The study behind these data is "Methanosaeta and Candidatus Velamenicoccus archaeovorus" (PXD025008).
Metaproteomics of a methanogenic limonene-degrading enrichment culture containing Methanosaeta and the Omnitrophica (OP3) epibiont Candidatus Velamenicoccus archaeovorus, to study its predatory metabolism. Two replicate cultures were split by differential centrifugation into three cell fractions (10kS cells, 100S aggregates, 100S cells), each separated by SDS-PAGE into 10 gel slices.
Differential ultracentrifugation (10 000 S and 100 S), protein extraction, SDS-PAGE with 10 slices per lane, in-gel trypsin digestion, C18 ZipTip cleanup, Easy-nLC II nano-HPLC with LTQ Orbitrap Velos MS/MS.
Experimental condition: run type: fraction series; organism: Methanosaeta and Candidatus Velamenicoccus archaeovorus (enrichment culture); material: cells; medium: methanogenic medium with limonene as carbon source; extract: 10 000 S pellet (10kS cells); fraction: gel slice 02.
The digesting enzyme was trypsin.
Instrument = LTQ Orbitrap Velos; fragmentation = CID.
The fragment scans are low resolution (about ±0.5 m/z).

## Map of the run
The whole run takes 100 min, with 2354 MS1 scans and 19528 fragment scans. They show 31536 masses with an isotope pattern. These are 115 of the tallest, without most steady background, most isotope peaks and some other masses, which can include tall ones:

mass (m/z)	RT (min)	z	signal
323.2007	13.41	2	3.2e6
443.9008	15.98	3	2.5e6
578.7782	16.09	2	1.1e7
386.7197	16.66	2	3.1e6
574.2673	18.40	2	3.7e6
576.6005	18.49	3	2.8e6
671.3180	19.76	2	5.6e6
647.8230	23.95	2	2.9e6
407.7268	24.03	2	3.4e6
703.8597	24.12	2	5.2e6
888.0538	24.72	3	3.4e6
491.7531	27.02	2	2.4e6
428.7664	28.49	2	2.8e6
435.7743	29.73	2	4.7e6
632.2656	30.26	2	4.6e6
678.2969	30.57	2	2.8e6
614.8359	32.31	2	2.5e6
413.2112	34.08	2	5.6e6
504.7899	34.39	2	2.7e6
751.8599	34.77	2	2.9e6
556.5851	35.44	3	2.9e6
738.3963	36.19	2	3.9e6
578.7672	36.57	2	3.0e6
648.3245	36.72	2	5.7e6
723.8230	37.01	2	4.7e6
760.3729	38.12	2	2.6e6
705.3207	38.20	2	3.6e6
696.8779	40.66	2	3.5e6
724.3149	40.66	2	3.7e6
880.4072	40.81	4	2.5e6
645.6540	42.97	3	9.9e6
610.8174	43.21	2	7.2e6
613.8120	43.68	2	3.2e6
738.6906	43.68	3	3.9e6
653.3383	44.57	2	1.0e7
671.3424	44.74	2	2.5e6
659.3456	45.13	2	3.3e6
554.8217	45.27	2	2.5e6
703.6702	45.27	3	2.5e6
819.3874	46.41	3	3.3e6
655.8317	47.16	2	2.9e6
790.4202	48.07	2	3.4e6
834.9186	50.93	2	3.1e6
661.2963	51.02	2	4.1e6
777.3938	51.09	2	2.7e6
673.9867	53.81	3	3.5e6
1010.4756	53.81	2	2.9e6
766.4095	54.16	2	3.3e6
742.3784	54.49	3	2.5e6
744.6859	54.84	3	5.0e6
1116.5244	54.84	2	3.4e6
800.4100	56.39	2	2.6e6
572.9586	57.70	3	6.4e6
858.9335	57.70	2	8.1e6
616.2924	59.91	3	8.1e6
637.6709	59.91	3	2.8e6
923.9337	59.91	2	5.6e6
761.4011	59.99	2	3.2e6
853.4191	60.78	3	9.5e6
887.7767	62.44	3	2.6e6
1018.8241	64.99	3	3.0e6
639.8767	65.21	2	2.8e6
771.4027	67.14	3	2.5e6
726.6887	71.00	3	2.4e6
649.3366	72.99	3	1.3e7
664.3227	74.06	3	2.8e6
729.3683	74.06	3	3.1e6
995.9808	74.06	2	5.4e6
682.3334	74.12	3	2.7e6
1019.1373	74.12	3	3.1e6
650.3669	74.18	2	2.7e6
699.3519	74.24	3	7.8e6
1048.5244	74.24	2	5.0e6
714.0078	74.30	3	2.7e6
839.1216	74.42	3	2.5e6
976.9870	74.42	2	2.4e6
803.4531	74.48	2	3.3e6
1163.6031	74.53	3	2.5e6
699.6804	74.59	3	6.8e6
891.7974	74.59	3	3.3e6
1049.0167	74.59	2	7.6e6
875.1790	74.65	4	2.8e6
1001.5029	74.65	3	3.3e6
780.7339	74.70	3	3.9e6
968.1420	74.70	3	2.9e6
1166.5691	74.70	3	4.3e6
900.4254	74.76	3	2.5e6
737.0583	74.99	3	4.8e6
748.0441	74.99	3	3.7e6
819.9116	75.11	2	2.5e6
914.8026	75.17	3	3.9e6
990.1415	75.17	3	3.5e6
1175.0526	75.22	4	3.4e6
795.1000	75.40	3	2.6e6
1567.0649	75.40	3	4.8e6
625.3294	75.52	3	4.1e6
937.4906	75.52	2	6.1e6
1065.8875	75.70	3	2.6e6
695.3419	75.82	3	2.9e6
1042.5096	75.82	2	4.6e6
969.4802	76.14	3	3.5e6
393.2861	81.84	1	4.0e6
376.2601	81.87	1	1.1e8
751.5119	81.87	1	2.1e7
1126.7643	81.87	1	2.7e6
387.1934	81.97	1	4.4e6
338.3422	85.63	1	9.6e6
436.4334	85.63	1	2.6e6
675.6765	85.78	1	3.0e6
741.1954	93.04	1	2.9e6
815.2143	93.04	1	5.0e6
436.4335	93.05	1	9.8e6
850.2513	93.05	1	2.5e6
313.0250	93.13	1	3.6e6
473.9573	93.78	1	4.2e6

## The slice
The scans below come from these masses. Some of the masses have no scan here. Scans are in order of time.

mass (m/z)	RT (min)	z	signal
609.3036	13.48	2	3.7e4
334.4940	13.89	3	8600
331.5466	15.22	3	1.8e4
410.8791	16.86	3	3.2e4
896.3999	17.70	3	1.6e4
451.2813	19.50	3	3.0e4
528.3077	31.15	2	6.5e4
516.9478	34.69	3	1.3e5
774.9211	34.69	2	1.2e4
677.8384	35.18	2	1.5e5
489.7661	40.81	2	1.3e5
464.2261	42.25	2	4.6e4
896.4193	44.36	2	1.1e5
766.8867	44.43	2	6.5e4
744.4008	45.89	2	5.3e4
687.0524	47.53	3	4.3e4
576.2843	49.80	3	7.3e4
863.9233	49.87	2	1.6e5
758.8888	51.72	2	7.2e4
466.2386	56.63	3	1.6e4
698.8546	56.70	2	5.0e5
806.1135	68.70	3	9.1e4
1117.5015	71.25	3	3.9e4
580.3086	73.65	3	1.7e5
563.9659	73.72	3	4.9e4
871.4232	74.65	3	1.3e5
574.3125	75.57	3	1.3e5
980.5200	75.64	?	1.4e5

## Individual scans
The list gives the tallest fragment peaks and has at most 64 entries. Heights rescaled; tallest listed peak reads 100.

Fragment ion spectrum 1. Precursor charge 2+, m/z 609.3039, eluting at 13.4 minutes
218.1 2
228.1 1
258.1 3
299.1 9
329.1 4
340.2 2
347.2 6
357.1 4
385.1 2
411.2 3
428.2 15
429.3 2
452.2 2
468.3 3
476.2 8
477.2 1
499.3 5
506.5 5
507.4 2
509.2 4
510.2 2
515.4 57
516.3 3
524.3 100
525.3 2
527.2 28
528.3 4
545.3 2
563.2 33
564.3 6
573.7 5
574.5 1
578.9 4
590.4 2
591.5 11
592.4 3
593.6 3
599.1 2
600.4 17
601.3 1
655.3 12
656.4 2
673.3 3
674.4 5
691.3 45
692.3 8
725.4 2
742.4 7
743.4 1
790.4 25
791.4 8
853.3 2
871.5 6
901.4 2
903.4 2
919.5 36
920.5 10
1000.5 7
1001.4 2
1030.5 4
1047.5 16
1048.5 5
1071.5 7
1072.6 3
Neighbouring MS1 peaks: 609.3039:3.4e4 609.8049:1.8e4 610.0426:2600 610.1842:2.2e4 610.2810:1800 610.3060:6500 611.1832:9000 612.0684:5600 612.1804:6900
Suggested sequence: AVQEVQSEEAK
ID confidence: 99%
Close rivals: none
Fragment annotation: y(9)++ = 524.3 | y(9)-H2O++ = 515.4 | y(6)+ = 691.3 | y(8)+ = 919.5 | y(5)+ = 563.2 | b(5)+ = 527.2 | y(7)+ = 790.4 | prec-H2O++ = 600.4 | y(9)+ = 1047.5 | b(4)+ = 428.2 | b(6)+ = 655.3 | y(8)+ 13C = 920.5 | b(3)+ = 299.1 | y(4)+ = 476.2 | y(7)+ 13C = 791.4 | y(6)+ 13C = 692.3 | b(10)+ = 1071.5 | b(9)+ = 1000.5 | b(7)+ = 742.4 | y(5)+ 13C = 564.3 | b(8)+ = 871.5 | y(3)+ = 347.2 | y(9)+ 13C = 1048.5 | y(6)-NH3+ = 674.4 | y(10)++ = 573.7 | a(5)+ = 499.3 | y(9)-NH3+ = 1030.5 | b(5)+ 13C = 528.3 | y(3)-H2O+ = 329.1 | y(6)-H2O+ = 673.3 | b(10)+ 13C = 1072.6 | b(4)-NH3+ = 411.2 | y(2)+ = 218.1 | b(6)+ 13C = 656.4 | b(9)+ 13C = 1001.4 | y(5)-H2O+ = 545.3 | b(7)-NH3+ = 725.4 | y(8)-H2O+ = 901.4 | b(4)+ 13C = 429.3 | y(4)+ 13C = 477.2 | b(7)+ 13C = 743.4

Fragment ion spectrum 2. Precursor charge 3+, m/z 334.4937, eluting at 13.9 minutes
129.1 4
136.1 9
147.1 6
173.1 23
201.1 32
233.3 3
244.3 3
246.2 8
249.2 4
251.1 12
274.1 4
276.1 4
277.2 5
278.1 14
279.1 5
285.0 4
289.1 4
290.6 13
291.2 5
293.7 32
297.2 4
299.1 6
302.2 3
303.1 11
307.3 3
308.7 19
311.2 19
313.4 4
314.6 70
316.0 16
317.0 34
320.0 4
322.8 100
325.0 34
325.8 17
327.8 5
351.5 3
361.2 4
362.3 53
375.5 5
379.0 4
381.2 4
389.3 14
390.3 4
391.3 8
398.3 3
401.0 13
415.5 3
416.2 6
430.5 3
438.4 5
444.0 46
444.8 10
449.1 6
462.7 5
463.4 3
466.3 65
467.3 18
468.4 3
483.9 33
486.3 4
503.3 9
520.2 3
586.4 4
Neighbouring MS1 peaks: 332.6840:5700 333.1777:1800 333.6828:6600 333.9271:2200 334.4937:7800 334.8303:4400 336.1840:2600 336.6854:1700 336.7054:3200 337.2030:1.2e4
Suggested sequence: DYHPDQVK
ID confidence: 85%
Close rivals: none
Fragment annotation: b(5)++ = 314.6 | y(6)++ = 362.3 | y(7)++ = 444.0 | y(5)++ = 293.7 | a(2)+ = 251.1 | imm(Y) = 136.1 | y(2)+ = 246.2 | b(3)+ = 416.2 | y(1)+ = 147.1 | y(5)+ = 586.4

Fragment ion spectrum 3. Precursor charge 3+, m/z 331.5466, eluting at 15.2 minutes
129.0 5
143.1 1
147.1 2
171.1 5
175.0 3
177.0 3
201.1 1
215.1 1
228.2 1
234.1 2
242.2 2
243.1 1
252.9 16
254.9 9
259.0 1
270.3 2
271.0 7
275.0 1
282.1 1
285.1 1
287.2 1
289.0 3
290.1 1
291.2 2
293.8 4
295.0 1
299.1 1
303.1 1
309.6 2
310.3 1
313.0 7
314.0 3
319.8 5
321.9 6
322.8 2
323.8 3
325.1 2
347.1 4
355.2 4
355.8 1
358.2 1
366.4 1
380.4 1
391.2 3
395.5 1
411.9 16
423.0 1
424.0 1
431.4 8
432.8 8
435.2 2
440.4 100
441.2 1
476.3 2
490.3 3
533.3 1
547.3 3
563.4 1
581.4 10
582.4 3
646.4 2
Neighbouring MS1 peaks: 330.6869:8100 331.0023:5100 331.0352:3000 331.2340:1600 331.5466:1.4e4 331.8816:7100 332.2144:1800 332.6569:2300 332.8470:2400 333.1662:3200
Suggested sequence: LGLKPHISK
ID confidence: 99%
Close rivals: none
Fragment annotation: y(8)++ = 440.4 | y(7)++ = 411.9 | y(5)+ = 581.4 | b(5)++ = 254.9 | y(1)-H2O+ = 129.0 | b(2)+ = 171.1 | y(6)++ = 355.2 | y(3)+ = 347.1 | b(6)++ = 323.8 | y(5)+ 13C = 582.4

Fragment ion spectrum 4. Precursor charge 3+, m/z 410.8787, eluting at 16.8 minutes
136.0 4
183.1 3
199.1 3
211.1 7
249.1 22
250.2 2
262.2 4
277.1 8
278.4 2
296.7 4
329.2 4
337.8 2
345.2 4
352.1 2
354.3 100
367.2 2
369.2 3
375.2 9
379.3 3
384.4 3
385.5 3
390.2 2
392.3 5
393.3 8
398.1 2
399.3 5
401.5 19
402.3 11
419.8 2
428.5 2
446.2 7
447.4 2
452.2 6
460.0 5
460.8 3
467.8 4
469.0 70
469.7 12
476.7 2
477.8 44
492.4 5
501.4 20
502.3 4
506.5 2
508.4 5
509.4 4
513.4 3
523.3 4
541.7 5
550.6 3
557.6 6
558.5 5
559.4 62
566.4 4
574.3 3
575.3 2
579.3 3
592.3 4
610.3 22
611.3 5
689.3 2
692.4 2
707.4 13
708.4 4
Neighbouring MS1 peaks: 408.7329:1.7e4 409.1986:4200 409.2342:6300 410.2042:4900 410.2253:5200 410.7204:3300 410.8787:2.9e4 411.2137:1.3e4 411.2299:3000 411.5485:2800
Suggested sequence: LYQHDQALSR
ID confidence: 99%
Close rivals: none
Fragment annotation: y(8)-H2O++ = 469.0 | y(9)++ = 559.4 | y(8)++ = 477.8 | a(2)+ = 249.1 | y(3)+ = 375.2 | b(2)+ = 277.1 | y(4)+ = 446.2 | imm(Y) = 136.0 | y(2)+ = 262.2 | y(5)+ = 574.3 | y(6)+ = 689.3 | y(4)+ 13C = 447.4

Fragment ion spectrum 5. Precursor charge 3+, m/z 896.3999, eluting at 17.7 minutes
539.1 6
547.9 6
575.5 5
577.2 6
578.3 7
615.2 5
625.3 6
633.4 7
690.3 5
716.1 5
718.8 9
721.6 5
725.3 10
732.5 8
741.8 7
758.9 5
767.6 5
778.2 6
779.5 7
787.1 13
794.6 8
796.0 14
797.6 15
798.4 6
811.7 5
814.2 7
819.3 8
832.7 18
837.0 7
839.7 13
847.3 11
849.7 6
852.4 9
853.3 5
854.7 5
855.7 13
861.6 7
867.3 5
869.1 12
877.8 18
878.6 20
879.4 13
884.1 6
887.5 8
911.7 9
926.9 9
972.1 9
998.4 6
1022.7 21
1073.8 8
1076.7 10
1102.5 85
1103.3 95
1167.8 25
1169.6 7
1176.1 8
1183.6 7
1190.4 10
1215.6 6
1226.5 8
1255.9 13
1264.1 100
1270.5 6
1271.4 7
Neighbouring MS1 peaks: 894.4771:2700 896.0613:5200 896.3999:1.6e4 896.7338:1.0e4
Suggested sequence: unassigned

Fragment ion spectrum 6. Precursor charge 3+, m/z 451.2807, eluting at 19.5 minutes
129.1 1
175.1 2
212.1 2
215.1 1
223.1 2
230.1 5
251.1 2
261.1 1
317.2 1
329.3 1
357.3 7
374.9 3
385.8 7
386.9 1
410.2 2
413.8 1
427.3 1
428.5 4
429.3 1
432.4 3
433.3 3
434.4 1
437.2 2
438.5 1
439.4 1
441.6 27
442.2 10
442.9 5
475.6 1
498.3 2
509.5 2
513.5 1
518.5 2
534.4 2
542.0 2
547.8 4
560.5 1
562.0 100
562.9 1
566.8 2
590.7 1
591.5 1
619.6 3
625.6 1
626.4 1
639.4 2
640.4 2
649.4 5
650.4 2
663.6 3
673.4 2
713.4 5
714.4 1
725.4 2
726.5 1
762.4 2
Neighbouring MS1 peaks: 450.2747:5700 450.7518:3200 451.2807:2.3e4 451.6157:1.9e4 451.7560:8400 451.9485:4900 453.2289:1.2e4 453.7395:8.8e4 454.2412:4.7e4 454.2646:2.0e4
Suggested sequence: TKPLAKPAIDAVK
ID confidence: 99%
Close rivals: none
Fragment annotation: y(11)++ = 562.0 | y(7)++ = 357.3 | y(7)+ = 713.4 | b(2)+ = 230.1 | b(10)-H2O++ = 509.5 | y(7)+ 13C = 714.4

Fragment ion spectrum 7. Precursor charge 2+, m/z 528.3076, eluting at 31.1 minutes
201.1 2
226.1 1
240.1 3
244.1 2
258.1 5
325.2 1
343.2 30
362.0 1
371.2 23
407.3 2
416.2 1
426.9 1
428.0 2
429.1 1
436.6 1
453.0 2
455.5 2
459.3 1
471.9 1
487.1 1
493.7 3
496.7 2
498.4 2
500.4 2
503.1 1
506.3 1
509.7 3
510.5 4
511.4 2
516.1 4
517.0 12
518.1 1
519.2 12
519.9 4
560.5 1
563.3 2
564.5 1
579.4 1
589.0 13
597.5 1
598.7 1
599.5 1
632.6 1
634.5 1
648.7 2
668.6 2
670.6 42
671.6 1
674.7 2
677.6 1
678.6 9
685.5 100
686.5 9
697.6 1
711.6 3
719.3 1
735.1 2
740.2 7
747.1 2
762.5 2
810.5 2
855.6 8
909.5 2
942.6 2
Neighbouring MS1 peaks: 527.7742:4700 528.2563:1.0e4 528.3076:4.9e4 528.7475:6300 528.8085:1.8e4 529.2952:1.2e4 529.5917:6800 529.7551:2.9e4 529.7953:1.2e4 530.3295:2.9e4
Suggested sequence: unassigned

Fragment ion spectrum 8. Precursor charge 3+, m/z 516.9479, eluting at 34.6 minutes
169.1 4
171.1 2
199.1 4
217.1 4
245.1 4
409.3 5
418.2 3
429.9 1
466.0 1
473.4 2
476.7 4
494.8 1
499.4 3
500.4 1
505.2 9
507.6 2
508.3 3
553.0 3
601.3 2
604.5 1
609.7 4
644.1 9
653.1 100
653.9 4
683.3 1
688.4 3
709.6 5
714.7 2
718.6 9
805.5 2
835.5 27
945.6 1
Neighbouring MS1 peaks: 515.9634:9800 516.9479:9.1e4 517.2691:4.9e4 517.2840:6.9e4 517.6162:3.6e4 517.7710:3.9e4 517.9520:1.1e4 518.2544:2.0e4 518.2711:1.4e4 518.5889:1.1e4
Suggested sequence: LMSLEKGDAVTSVAK
ID confidence: 90%
Close rivals: none
Fragment annotation: y(13)++ = 653.1 | y(5)+ = 505.2 | y(13)-H2O++ = 644.1 | y(14)++ = 718.6 | b(2)+ = 245.1 | a(2)+ = 217.1 | y(12)++ = 609.7 | y(11)++ = 553.0

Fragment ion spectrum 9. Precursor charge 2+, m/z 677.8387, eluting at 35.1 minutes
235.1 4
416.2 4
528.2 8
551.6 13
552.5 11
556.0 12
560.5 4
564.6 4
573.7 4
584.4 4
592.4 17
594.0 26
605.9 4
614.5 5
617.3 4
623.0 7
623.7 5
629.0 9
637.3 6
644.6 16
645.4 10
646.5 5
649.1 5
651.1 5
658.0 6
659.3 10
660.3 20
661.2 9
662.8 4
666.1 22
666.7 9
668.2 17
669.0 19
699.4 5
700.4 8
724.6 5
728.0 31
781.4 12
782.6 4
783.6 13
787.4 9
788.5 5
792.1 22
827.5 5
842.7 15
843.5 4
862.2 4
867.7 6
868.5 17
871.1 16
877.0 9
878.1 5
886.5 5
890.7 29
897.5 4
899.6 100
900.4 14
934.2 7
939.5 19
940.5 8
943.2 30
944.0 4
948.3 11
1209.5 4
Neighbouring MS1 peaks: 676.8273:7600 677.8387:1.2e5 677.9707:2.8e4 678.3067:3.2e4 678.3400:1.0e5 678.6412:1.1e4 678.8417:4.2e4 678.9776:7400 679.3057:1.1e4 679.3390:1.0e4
Suggested sequence: STGGIASGPVSFM[Oxidation]K
ID confidence: 90%
Close rivals: none
Fragment annotation: b(9)+ = 728.0 | y(9)+ = 939.5 | prec-H2O++ = 669.0 | y(8)+ = 868.5 | y(7)+ = 781.4 | y(9)+ 13C = 940.5 | a(9)+ = 700.4 | y(4)+ = 528.2 | a(11)+ = 886.5 | y(6)+ = 724.6 | b(10)+ = 827.5 | b(5)+ = 416.2 | y(7)+ 13C = 782.6

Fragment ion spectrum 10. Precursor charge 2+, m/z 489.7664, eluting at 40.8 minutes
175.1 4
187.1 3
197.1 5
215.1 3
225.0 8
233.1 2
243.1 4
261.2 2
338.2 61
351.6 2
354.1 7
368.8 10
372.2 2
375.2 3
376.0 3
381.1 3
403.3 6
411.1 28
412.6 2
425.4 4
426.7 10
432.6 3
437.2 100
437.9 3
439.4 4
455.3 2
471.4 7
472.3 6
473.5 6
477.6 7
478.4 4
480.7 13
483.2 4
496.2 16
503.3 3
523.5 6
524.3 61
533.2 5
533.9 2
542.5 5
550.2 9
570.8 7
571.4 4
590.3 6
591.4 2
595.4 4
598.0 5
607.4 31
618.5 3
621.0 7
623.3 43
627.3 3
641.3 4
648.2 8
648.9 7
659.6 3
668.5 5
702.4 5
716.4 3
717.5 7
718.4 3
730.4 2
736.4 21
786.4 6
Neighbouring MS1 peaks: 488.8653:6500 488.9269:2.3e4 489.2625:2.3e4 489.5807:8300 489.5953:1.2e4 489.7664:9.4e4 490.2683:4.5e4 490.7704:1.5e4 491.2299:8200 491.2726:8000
Suggested sequence: ELEGLVYR
ID confidence: 99%
Close rivals: none
Fragment annotation: y(3)+ = 437.2 | y(2)+ = 338.2 | b(5)-H2O+ = 524.3 | b(6)-H2O+ = 623.3 | y(5)+ = 607.4 | b(4)-H2O+ = 411.1 | y(6)+ = 736.4 | prec-H2O++ = 480.7 | y(6)++ = 368.8 | y(4)+ = 550.2 | b(2)-H2O+ = 225.0 | b(3)-H2O+ = 354.1 | y(5)-NH3+ = 590.3 | b(7)-H2O+ = 786.4 | b(2)+ = 243.1 | y(1)+ = 175.1 | b(6)+ = 641.3 | a(2)+ = 215.1 | y(5)-NH3+ 13C = 591.4 | b(3)+ = 372.2

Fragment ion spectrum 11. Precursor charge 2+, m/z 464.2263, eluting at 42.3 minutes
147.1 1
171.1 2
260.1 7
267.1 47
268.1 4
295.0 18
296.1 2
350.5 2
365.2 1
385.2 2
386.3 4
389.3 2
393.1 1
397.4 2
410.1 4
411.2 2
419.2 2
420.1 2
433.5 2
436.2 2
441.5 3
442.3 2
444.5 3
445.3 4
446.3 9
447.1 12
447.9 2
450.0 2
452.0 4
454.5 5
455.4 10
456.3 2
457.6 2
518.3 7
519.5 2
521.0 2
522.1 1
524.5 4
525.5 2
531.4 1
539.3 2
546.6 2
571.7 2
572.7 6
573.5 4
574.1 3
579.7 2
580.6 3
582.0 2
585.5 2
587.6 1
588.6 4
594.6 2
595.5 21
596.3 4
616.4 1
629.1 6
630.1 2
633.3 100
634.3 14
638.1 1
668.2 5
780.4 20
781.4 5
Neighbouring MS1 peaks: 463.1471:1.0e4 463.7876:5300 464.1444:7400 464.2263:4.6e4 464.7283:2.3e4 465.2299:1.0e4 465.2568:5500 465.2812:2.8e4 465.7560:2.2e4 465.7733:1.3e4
Suggested sequence: FFDEELK
ID confidence: 99%
Close rivals: none
Fragment annotation: y(5)+ = 633.3 | a(2)+ = 267.1 | y(6)+ = 780.4 | b(2)+ = 295.0 | y(5)+ 13C = 634.3 | prec-H2O++ = 455.4 | y(4)+ = 518.3 | y(2)+ = 260.1 | b(6)+ = 781.4 | b(5)+ = 668.2 | b(3)+ = 410.1 | y(3)+ = 389.3 | b(4)+ = 539.3 | y(4)+ 13C = 519.5

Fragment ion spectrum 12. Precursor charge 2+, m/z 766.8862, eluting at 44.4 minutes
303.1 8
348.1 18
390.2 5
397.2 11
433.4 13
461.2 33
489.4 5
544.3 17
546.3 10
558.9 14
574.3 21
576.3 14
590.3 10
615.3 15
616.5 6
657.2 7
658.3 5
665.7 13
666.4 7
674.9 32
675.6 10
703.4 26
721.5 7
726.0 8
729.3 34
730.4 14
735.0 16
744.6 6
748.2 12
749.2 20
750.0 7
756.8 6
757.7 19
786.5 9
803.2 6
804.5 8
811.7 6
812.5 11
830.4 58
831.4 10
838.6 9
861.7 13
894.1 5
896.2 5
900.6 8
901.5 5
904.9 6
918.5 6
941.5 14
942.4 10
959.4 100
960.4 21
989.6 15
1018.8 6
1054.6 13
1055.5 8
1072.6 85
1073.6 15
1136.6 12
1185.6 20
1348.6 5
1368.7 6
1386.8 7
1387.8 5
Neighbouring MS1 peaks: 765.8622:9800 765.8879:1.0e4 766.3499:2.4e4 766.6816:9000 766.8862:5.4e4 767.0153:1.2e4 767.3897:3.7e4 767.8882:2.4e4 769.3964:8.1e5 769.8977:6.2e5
Suggested sequence: IAYILETNAM[Oxidation]SYK
ID confidence: 99%
Close rivals: none
Fragment annotation: y(8)+ = 959.4 | y(9)+ = 1072.6 | y(7)+ = 830.4 | y(6)+ = 729.3 | b(4)+ = 461.2 | y(11)++ = 674.9 | b(6)+ = 703.4 | b(5)+ = 574.3 | y(8)+ 13C = 960.4 | y(10)+ = 1185.6 | b(3)+ = 348.1 | y(4)+ = 544.3 | y(5)+ = 615.3 | y(9)+ 13C = 1073.6 | b(9)+ = 989.6 | y(8)-H2O+ = 941.5 | y(6)+ 13C = 730.4 | a(4)+ = 433.4 | b(10)+ = 1136.6 | y(3)+ = 397.2 | a(5)+ = 546.3 | y(7)+ 13C = 831.4 | b(7)-H2O+ = 786.5 | b(8)-H2O+ = 900.6 | b(7)+ = 804.5 | b(12)+ = 1386.8 | b(8)+ = 918.5 | y(5)+ 13C = 616.5 | b(12)-H2O+ = 1368.7 | b(12)+ 13C = 1387.8 | y(11)+ = 1348.6

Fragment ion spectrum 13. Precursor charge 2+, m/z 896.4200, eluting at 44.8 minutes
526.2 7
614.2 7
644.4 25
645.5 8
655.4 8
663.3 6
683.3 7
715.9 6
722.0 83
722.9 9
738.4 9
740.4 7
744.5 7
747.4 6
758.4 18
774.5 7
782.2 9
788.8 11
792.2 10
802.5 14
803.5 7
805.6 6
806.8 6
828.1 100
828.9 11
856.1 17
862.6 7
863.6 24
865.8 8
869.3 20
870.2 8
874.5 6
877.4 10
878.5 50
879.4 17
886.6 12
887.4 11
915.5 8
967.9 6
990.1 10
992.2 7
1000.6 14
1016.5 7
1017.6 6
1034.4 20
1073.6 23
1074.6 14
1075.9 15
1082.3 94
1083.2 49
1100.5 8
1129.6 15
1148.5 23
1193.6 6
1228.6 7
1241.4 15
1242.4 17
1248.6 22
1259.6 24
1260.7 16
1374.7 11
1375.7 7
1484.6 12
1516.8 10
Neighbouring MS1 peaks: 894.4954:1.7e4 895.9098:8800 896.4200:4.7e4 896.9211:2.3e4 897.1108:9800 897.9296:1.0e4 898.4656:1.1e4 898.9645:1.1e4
Suggested sequence: GGTTTDGEGTLFEHLEK
ID confidence: 99%
Close rivals: none
Fragment annotation: y(11)+ = 1259.6 | y(9)+ = 1073.6 | b(13)-H2O+ = 1248.6 | b(9)-H2O+ = 758.4 | y(11)+ 13C = 1260.7 | y(9)+ 13C = 1074.6 | y(6)+ = 802.5 | y(14)++ = 788.8 | y(12)+ = 1374.7 | b(10)+ = 877.4 | b(15)+ = 1516.8 | y(13)++ = 738.4 | y(7)+ = 915.5 | y(5)+ = 655.4 | y(4)+ = 526.2 | y(6)+ 13C = 803.5 | y(8)+ = 1016.5

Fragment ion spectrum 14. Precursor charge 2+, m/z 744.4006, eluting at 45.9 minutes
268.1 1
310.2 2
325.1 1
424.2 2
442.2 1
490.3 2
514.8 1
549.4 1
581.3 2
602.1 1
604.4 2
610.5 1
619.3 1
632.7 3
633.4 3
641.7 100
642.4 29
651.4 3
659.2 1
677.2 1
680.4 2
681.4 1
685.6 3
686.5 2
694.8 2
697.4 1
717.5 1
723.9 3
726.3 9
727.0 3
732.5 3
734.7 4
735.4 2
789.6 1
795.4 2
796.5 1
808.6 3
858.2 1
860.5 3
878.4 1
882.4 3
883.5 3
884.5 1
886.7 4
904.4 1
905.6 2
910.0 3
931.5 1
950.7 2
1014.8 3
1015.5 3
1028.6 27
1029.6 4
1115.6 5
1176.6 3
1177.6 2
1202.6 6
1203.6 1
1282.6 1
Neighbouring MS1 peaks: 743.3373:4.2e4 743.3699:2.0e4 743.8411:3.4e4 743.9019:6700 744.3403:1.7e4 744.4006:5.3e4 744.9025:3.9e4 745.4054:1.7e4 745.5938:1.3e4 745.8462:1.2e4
Suggested sequence: VSVSSPAGALELETK
ID confidence: 99%
Close rivals: none
Fragment annotation: y(13)-H2O++ = 642.4 | y(10)+ = 1028.6 | y(12)+ = 1202.6 | y(11)+ = 1115.6 | y(10)+ 13C = 1029.6 | y(13)++ = 651.4 | y(6)+ = 732.5 | y(8)+ = 860.5 | b(8)+ = 685.6 | y(12)+ 13C = 1203.6

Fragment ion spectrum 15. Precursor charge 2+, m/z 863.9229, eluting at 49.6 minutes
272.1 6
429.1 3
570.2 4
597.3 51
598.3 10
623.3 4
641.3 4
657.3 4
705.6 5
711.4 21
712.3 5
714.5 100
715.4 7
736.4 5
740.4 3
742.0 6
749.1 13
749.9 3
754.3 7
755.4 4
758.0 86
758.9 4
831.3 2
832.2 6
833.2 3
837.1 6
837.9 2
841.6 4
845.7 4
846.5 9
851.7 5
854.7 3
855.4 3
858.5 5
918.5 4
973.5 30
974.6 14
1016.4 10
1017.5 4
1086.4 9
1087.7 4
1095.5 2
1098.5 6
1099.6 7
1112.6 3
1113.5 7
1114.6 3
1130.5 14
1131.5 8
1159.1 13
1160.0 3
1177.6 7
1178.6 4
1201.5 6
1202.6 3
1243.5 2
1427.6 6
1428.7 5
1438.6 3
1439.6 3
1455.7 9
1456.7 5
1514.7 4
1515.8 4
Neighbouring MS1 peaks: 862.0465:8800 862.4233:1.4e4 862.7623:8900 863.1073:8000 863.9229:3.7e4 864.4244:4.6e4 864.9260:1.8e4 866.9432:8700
Suggested sequence: LVSPEDIDFNPNNPR
ID confidence: 99%
Close rivals: none
Fragment annotation: y(12)++ = 714.5 | y(13)++ = 758.0 | y(5)+ = 597.3 | y(8)+ = 973.5 | y(6)+ = 711.4 | y(8)+ 13C = 974.6 | b(10)+ = 1130.5 | y(5)+ 13C = 598.3 | b(9)+ = 1016.4 | y(9)+ = 1086.4 | b(13)+ = 1455.7 | b(10)+ 13C = 1131.5 | b(7)+ = 754.3 | b(10)-NH3+ = 1113.5 | y(10)+ = 1201.5 | b(13)+ 13C = 1456.7 | b(7)-H2O+ = 736.4 | y(6)+ 13C = 712.3 | y(7)+ = 858.5 | y(13)+ = 1514.7 | y(13)+ 13C = 1515.8 | b(9)+ 13C = 1017.5 | b(6)+ = 641.3 | b(7)+ 13C = 755.4 | b(6)-H2O+ = 623.3 | b(13)-NH3+ = 1438.6 | y(10)+ 13C = 1202.6 | b(10)-H2O+ = 1112.6 | b(10)-NH3+ 13C = 1114.6 | b(13)-NH3+ 13C = 1439.6

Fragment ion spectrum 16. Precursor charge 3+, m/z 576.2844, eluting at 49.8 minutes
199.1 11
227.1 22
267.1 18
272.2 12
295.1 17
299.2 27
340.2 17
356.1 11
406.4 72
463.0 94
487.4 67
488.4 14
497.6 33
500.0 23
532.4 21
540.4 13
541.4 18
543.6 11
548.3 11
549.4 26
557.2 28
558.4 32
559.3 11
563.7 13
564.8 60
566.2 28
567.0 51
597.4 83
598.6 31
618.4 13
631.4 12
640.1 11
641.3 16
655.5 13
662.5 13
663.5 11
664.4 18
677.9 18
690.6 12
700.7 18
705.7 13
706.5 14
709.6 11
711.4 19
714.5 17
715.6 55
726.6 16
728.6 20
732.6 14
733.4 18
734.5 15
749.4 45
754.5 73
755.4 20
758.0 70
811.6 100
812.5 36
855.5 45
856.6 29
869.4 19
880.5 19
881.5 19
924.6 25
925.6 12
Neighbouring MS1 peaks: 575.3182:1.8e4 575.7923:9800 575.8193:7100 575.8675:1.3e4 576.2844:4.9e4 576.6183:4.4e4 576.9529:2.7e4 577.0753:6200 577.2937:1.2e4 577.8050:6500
Same neutral mass as scan 15, in a different charge state and at about the same time. Shared peaks include that scan's b(6)+, b(7)+, y(5)+, y(6)+, y(12)++ and y(13)++.
Suggested sequence: LVSPEDIDFNPNNPR
ID confidence: 99%
Close rivals: none
Fragment annotation: y(5)+ = 597.4 | b(7)+ = 754.5 | y(13)++ = 758.0 | y(8)++ = 487.4 | b(10)++ = 566.2 | b(7)+ 13C = 755.4 | b(13)++ = 728.6 | y(6)+ = 711.4 | b(8)+ = 869.4 | y(12)++ = 714.5 | b(6)+ = 641.3 | y(2)+ = 272.2

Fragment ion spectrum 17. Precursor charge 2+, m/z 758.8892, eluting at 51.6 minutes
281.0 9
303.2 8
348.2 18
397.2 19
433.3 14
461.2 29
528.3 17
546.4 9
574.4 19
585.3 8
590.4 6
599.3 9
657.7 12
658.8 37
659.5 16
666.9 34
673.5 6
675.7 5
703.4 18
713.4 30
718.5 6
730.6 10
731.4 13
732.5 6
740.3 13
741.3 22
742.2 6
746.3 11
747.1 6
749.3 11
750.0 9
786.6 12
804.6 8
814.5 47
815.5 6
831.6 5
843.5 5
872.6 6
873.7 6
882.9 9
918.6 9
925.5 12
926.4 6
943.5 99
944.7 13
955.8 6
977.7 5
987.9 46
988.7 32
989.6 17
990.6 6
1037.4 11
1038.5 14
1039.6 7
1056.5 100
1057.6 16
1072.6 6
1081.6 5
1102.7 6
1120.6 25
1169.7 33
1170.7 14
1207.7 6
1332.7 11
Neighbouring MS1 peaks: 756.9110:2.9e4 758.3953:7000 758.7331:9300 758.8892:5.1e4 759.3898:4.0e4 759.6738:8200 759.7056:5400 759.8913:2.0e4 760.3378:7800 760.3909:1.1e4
Against scan 12, the neutral mass is about 15.99 Da lighter. Shared peaks include that scan's b(3)+, b(4)+, b(5)+, b(6)+, b(7)+, b(8)+, b(9)+ and y(3)+. Shifted by that mass: scan 12's b(10)+ to 1120.6, y(4)+ to 528.3, y(5)+ to 599.3, y(6)+ to 713.4, y(7)+ to 814.5.
Suggested sequence: IAYILETNAMSYK
ID confidence: 99%
Close rivals: none
Fragment annotation: y(9)+ = 1056.5 | y(8)+ = 943.5 | y(7)+ = 814.5 | y(11)++ = 666.9 | y(10)+ = 1169.7 | y(6)+ = 713.4 | b(4)+ = 461.2 | b(10)+ = 1120.6 | b(5)+ = 574.4 | y(3)+ = 397.2 | b(3)+ = 348.2 | b(6)+ = 703.4 | y(4)+ = 528.3 | b(9)+ = 989.6 | y(9)+ 13C = 1057.6 | y(9)-H2O+ = 1038.5 | a(4)+ = 433.3 | y(10)+ 13C = 1170.7 | y(8)+ 13C = 944.7 | y(8)-H2O+ = 925.5 | y(11)+ = 1332.7 | prec-H2O++ = 750.0 | b(8)+ = 918.6 | y(5)+ = 599.3 | a(5)+ = 546.4 | b(7)+ = 804.6 | y(10)++ = 585.3 | y(7)+ 13C = 815.5 | b(10)-H2O+ = 1102.7 | b(11)+ = 1207.7 | b(9)+ 13C = 990.6

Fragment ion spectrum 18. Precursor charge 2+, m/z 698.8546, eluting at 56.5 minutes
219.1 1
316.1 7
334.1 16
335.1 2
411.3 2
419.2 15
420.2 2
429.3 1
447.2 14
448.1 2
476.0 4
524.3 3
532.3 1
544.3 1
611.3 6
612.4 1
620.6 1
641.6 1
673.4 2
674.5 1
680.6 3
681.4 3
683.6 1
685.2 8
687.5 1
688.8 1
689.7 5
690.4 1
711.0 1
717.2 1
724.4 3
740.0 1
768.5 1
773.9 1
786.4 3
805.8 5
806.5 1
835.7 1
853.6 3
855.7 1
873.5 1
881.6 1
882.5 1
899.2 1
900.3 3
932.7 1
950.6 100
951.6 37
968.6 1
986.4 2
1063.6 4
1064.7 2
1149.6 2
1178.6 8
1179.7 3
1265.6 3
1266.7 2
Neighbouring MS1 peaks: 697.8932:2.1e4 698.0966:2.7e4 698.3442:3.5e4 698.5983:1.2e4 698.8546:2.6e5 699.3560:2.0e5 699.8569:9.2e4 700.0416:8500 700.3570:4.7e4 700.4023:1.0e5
Suggested sequence: MSDLPELSLYTK
ID confidence: 99%
Close rivals: none
Fragment annotation: y(8)+ = 950.6 | y(8)+ 13C = 951.6 | b(3)+ = 334.1 | a(4)+ = 419.2 | b(4)+ = 447.2 | y(10)+ = 1178.6 | b(3)-H2O+ = 316.1 | y(5)+ = 611.3 | y(9)+ = 1063.6 | y(8)++ = 476.0 | y(4)+ = 524.3 | y(6)+ = 724.4 | b(7)+ = 786.4 | y(10)+ 13C = 1179.7 | y(7)+ = 853.6 | y(11)+ = 1265.6 | y(3)+ = 411.3 | y(11)+ 13C = 1266.7 | b(6)+ = 673.4 | b(10)+ = 1149.6 | y(9)+ 13C = 1064.7 | b(4)+ 13C = 448.1 | b(8)+ = 873.5 | y(5)+ 13C = 612.4 | b(6)+ 13C = 674.5

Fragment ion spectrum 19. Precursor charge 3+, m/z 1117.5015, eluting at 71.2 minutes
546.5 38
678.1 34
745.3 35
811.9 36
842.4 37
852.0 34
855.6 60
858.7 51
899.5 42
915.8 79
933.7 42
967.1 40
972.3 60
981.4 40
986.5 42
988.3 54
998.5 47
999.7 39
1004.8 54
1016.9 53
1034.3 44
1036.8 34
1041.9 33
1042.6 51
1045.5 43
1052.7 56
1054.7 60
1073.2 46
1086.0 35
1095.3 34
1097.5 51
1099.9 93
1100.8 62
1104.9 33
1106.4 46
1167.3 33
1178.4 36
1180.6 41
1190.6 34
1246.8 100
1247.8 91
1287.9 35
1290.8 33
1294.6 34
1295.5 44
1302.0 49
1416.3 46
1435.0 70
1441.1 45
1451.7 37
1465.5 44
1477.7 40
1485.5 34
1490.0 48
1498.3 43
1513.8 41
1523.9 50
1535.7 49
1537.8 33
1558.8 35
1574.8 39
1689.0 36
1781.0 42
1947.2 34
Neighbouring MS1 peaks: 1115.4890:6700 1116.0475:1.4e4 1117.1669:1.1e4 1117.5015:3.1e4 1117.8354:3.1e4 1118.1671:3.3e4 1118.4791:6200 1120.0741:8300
Suggested sequence: unassigned

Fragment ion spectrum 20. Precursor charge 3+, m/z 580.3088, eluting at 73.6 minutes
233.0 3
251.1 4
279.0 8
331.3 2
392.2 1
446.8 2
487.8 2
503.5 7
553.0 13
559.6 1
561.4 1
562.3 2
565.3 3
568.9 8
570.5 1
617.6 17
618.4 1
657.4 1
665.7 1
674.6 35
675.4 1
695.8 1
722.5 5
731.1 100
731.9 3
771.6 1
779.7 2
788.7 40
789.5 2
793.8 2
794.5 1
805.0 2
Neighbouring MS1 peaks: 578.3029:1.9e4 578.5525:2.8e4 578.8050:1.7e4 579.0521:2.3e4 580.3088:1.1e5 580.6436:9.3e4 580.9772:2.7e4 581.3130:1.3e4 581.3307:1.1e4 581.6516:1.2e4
Suggested sequence: YDLNEVILAYVDRR
ID confidence: 99%
Close rivals: none
Fragment annotation: y(12)++ = 731.1 | y(13)++ = 788.7 | y(11)++ = 674.6 | y(10)++ = 617.6 | y(9)++ = 553.0 | b(2)+ = 279.0 | y(8)++ = 503.5 | a(2)+ = 251.1 | y(12)+++ = 487.8 | y(7)++ = 446.8

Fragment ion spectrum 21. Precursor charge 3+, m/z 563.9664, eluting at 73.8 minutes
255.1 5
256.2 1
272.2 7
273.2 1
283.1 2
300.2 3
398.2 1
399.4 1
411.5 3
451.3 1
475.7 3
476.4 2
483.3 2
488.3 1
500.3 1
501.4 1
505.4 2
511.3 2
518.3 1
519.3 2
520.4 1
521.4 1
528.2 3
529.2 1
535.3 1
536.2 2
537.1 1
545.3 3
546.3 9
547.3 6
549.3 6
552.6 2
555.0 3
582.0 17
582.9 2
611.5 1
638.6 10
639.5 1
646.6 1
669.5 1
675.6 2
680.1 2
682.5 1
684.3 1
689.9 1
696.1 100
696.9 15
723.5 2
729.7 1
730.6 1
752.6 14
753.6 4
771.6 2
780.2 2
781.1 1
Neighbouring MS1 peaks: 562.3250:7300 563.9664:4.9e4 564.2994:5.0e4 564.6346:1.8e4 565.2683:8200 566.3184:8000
Suggested sequence: WIDIPDEIREIYK
ID confidence: 99%
Close rivals: none
Fragment annotation: y(11)++ = 696.1 | y(9)++ = 582.0 | y(12)++ = 752.6 | y(10)++ = 638.6 | a(2)+ = 272.2 | y(6)++ = 411.5 | b(2)+ = 300.2 | y(7)++ = 475.7 | b(4)+ = 528.2

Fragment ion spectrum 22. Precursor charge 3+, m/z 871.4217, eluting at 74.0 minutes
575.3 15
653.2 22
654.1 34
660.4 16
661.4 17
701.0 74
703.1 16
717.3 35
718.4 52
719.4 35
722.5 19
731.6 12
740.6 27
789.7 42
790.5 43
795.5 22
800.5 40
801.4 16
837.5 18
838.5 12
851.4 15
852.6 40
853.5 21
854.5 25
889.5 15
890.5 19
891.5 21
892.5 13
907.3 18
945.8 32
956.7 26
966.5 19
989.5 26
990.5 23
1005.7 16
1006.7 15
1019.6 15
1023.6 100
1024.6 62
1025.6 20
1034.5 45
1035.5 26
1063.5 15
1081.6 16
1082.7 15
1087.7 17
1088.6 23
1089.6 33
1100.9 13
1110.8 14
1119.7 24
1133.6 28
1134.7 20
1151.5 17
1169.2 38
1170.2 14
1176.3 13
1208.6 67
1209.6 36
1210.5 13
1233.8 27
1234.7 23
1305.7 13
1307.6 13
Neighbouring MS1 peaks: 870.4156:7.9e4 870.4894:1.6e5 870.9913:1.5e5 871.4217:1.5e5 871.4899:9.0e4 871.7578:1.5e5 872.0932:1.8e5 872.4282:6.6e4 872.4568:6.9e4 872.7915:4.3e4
Suggested sequence: DKGWDVVAYVGDVGQGEDFSLVEK
ID confidence: 99%
Close rivals: none
Fragment annotation: y(9)+ = 1023.6 | y(11)+ = 1208.6 | y(9)+ 13C = 1024.6 | b(9)+ = 1034.5 | y(15)++ = 789.7 | b(7)+ = 800.5 | b(22)++ = 1169.2 | y(11)+ 13C = 1209.6 | b(18)++ = 945.8 | b(10)+ = 1133.6 | y(14)++ = 740.6 | b(23)++ = 1233.8 | y(18)++ = 956.7 | b(9)+ 13C = 1035.5 | b(21)++ = 1119.7 | b(15)++ = 795.5 | b(10)+ 13C = 1134.7 | y(6)+ or b(14)-H2O++ = 722.5 | y(8)+ = 966.5 | y(7)+ = 837.5 | y(17)++ = 907.3 | y(10)+ = 1151.5 | b(7)+ 13C = 801.4 | b(13)++ or y(13)-H2O++ = 703.1 | y(5)+ = 575.3 | b(19)++ = 1019.6 | y(20)++ or b(20)++ = 1063.5 | b(12)+ = 1305.7 | y(12)+ = 1307.6 | b(14)++ or y(14)-H2O++ = 731.6 | y(7)+ 13C = 838.5

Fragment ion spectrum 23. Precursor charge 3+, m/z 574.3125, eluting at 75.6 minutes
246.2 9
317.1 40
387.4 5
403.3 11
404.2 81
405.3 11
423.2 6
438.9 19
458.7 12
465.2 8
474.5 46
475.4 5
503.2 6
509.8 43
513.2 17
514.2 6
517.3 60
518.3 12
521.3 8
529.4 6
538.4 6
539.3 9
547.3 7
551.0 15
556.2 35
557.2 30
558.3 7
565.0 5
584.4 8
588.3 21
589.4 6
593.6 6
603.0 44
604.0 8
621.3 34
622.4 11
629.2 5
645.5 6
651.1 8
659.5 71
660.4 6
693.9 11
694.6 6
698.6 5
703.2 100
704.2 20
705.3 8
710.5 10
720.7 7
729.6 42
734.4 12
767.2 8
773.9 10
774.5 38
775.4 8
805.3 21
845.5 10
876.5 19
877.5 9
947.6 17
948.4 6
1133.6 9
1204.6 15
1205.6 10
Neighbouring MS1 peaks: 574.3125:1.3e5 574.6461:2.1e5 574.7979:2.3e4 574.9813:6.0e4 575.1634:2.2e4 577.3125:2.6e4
Suggested sequence: TSLYGVLAAAADAISAAR
ID confidence: 99%
Close rivals: none
Fragment annotation: b(15)++ or y(7)+ = 703.2 | y(4)+ = 404.2 | b(14)++ = 659.5 | y(5)+ = 517.3 | b(10)++ = 474.5 | b(13)++ = 603.0 | b(11)++ = 509.8 | b(16)-H2O++ = 729.6 | y(3)+ = 317.1 | b(6)+ = 621.3 | b(8)+ = 805.3 | y(6)+ = 588.3 | b(9)+ = 876.5 | b(9)++ = 438.9 | b(10)+ = 947.6 | b(13)+ = 1204.6 | y(12)++ = 551.0 | y(5)+ 13C = 518.3 | y(10)++ = 458.7 | b(7)+ = 734.4 | b(8)++ = 403.3 | b(15)-H2O++ = 693.9 | y(4)+ 13C = 405.3 | b(6)+ 13C = 622.4 | y(15)++ = 710.5 | b(17)++ = 773.9 | y(9)+ = 845.5 | b(13)+ 13C = 1205.6 | y(2)+ = 246.2 | b(12)+ = 1133.6 | b(9)+ 13C = 877.5 | y(16)++ = 767.2 | b(4)+ = 465.2 | y(6)+ 13C = 589.4 | b(10)+ 13C = 948.4 | y(9)++ = 423.2

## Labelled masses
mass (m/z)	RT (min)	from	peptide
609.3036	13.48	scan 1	AVQEVQSEEAK
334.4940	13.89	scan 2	DYHPDQVK
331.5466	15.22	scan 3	LGLKPHISK
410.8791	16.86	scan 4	LYQHDQALSR
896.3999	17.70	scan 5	unknown
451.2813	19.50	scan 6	TKPLAKPAIDAVK
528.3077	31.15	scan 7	unknown
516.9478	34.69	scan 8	LMSLEKGDAVTSVAK
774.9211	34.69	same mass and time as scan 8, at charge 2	LMSLEKGDAVTSVAK
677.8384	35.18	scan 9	STGGIASGPVSFM[Oxidation]K
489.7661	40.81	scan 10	ELEGLVYR
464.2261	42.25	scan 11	FFDEELK
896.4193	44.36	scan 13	GGTTTDGEGTLFEHLEK
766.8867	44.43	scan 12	IAYILETNAM[Oxidation]SYK
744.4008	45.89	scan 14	VSVSSPAGALELETK
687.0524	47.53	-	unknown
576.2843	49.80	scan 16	LVSPEDIDFNPNNPR
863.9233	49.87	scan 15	LVSPEDIDFNPNNPR
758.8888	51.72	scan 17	IAYILETNAMSYK
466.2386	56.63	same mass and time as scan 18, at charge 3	MSDLPELSLYTK
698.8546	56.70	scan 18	MSDLPELSLYTK
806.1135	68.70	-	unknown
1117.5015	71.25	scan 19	unknown
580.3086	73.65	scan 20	YDLNEVILAYVDRR
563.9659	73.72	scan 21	WIDIPDEIREIYK
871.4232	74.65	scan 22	DKGWDVVAYVGDVGQGEDFSLVEK
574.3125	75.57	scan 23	TSLYGVLAAAADAISAAR
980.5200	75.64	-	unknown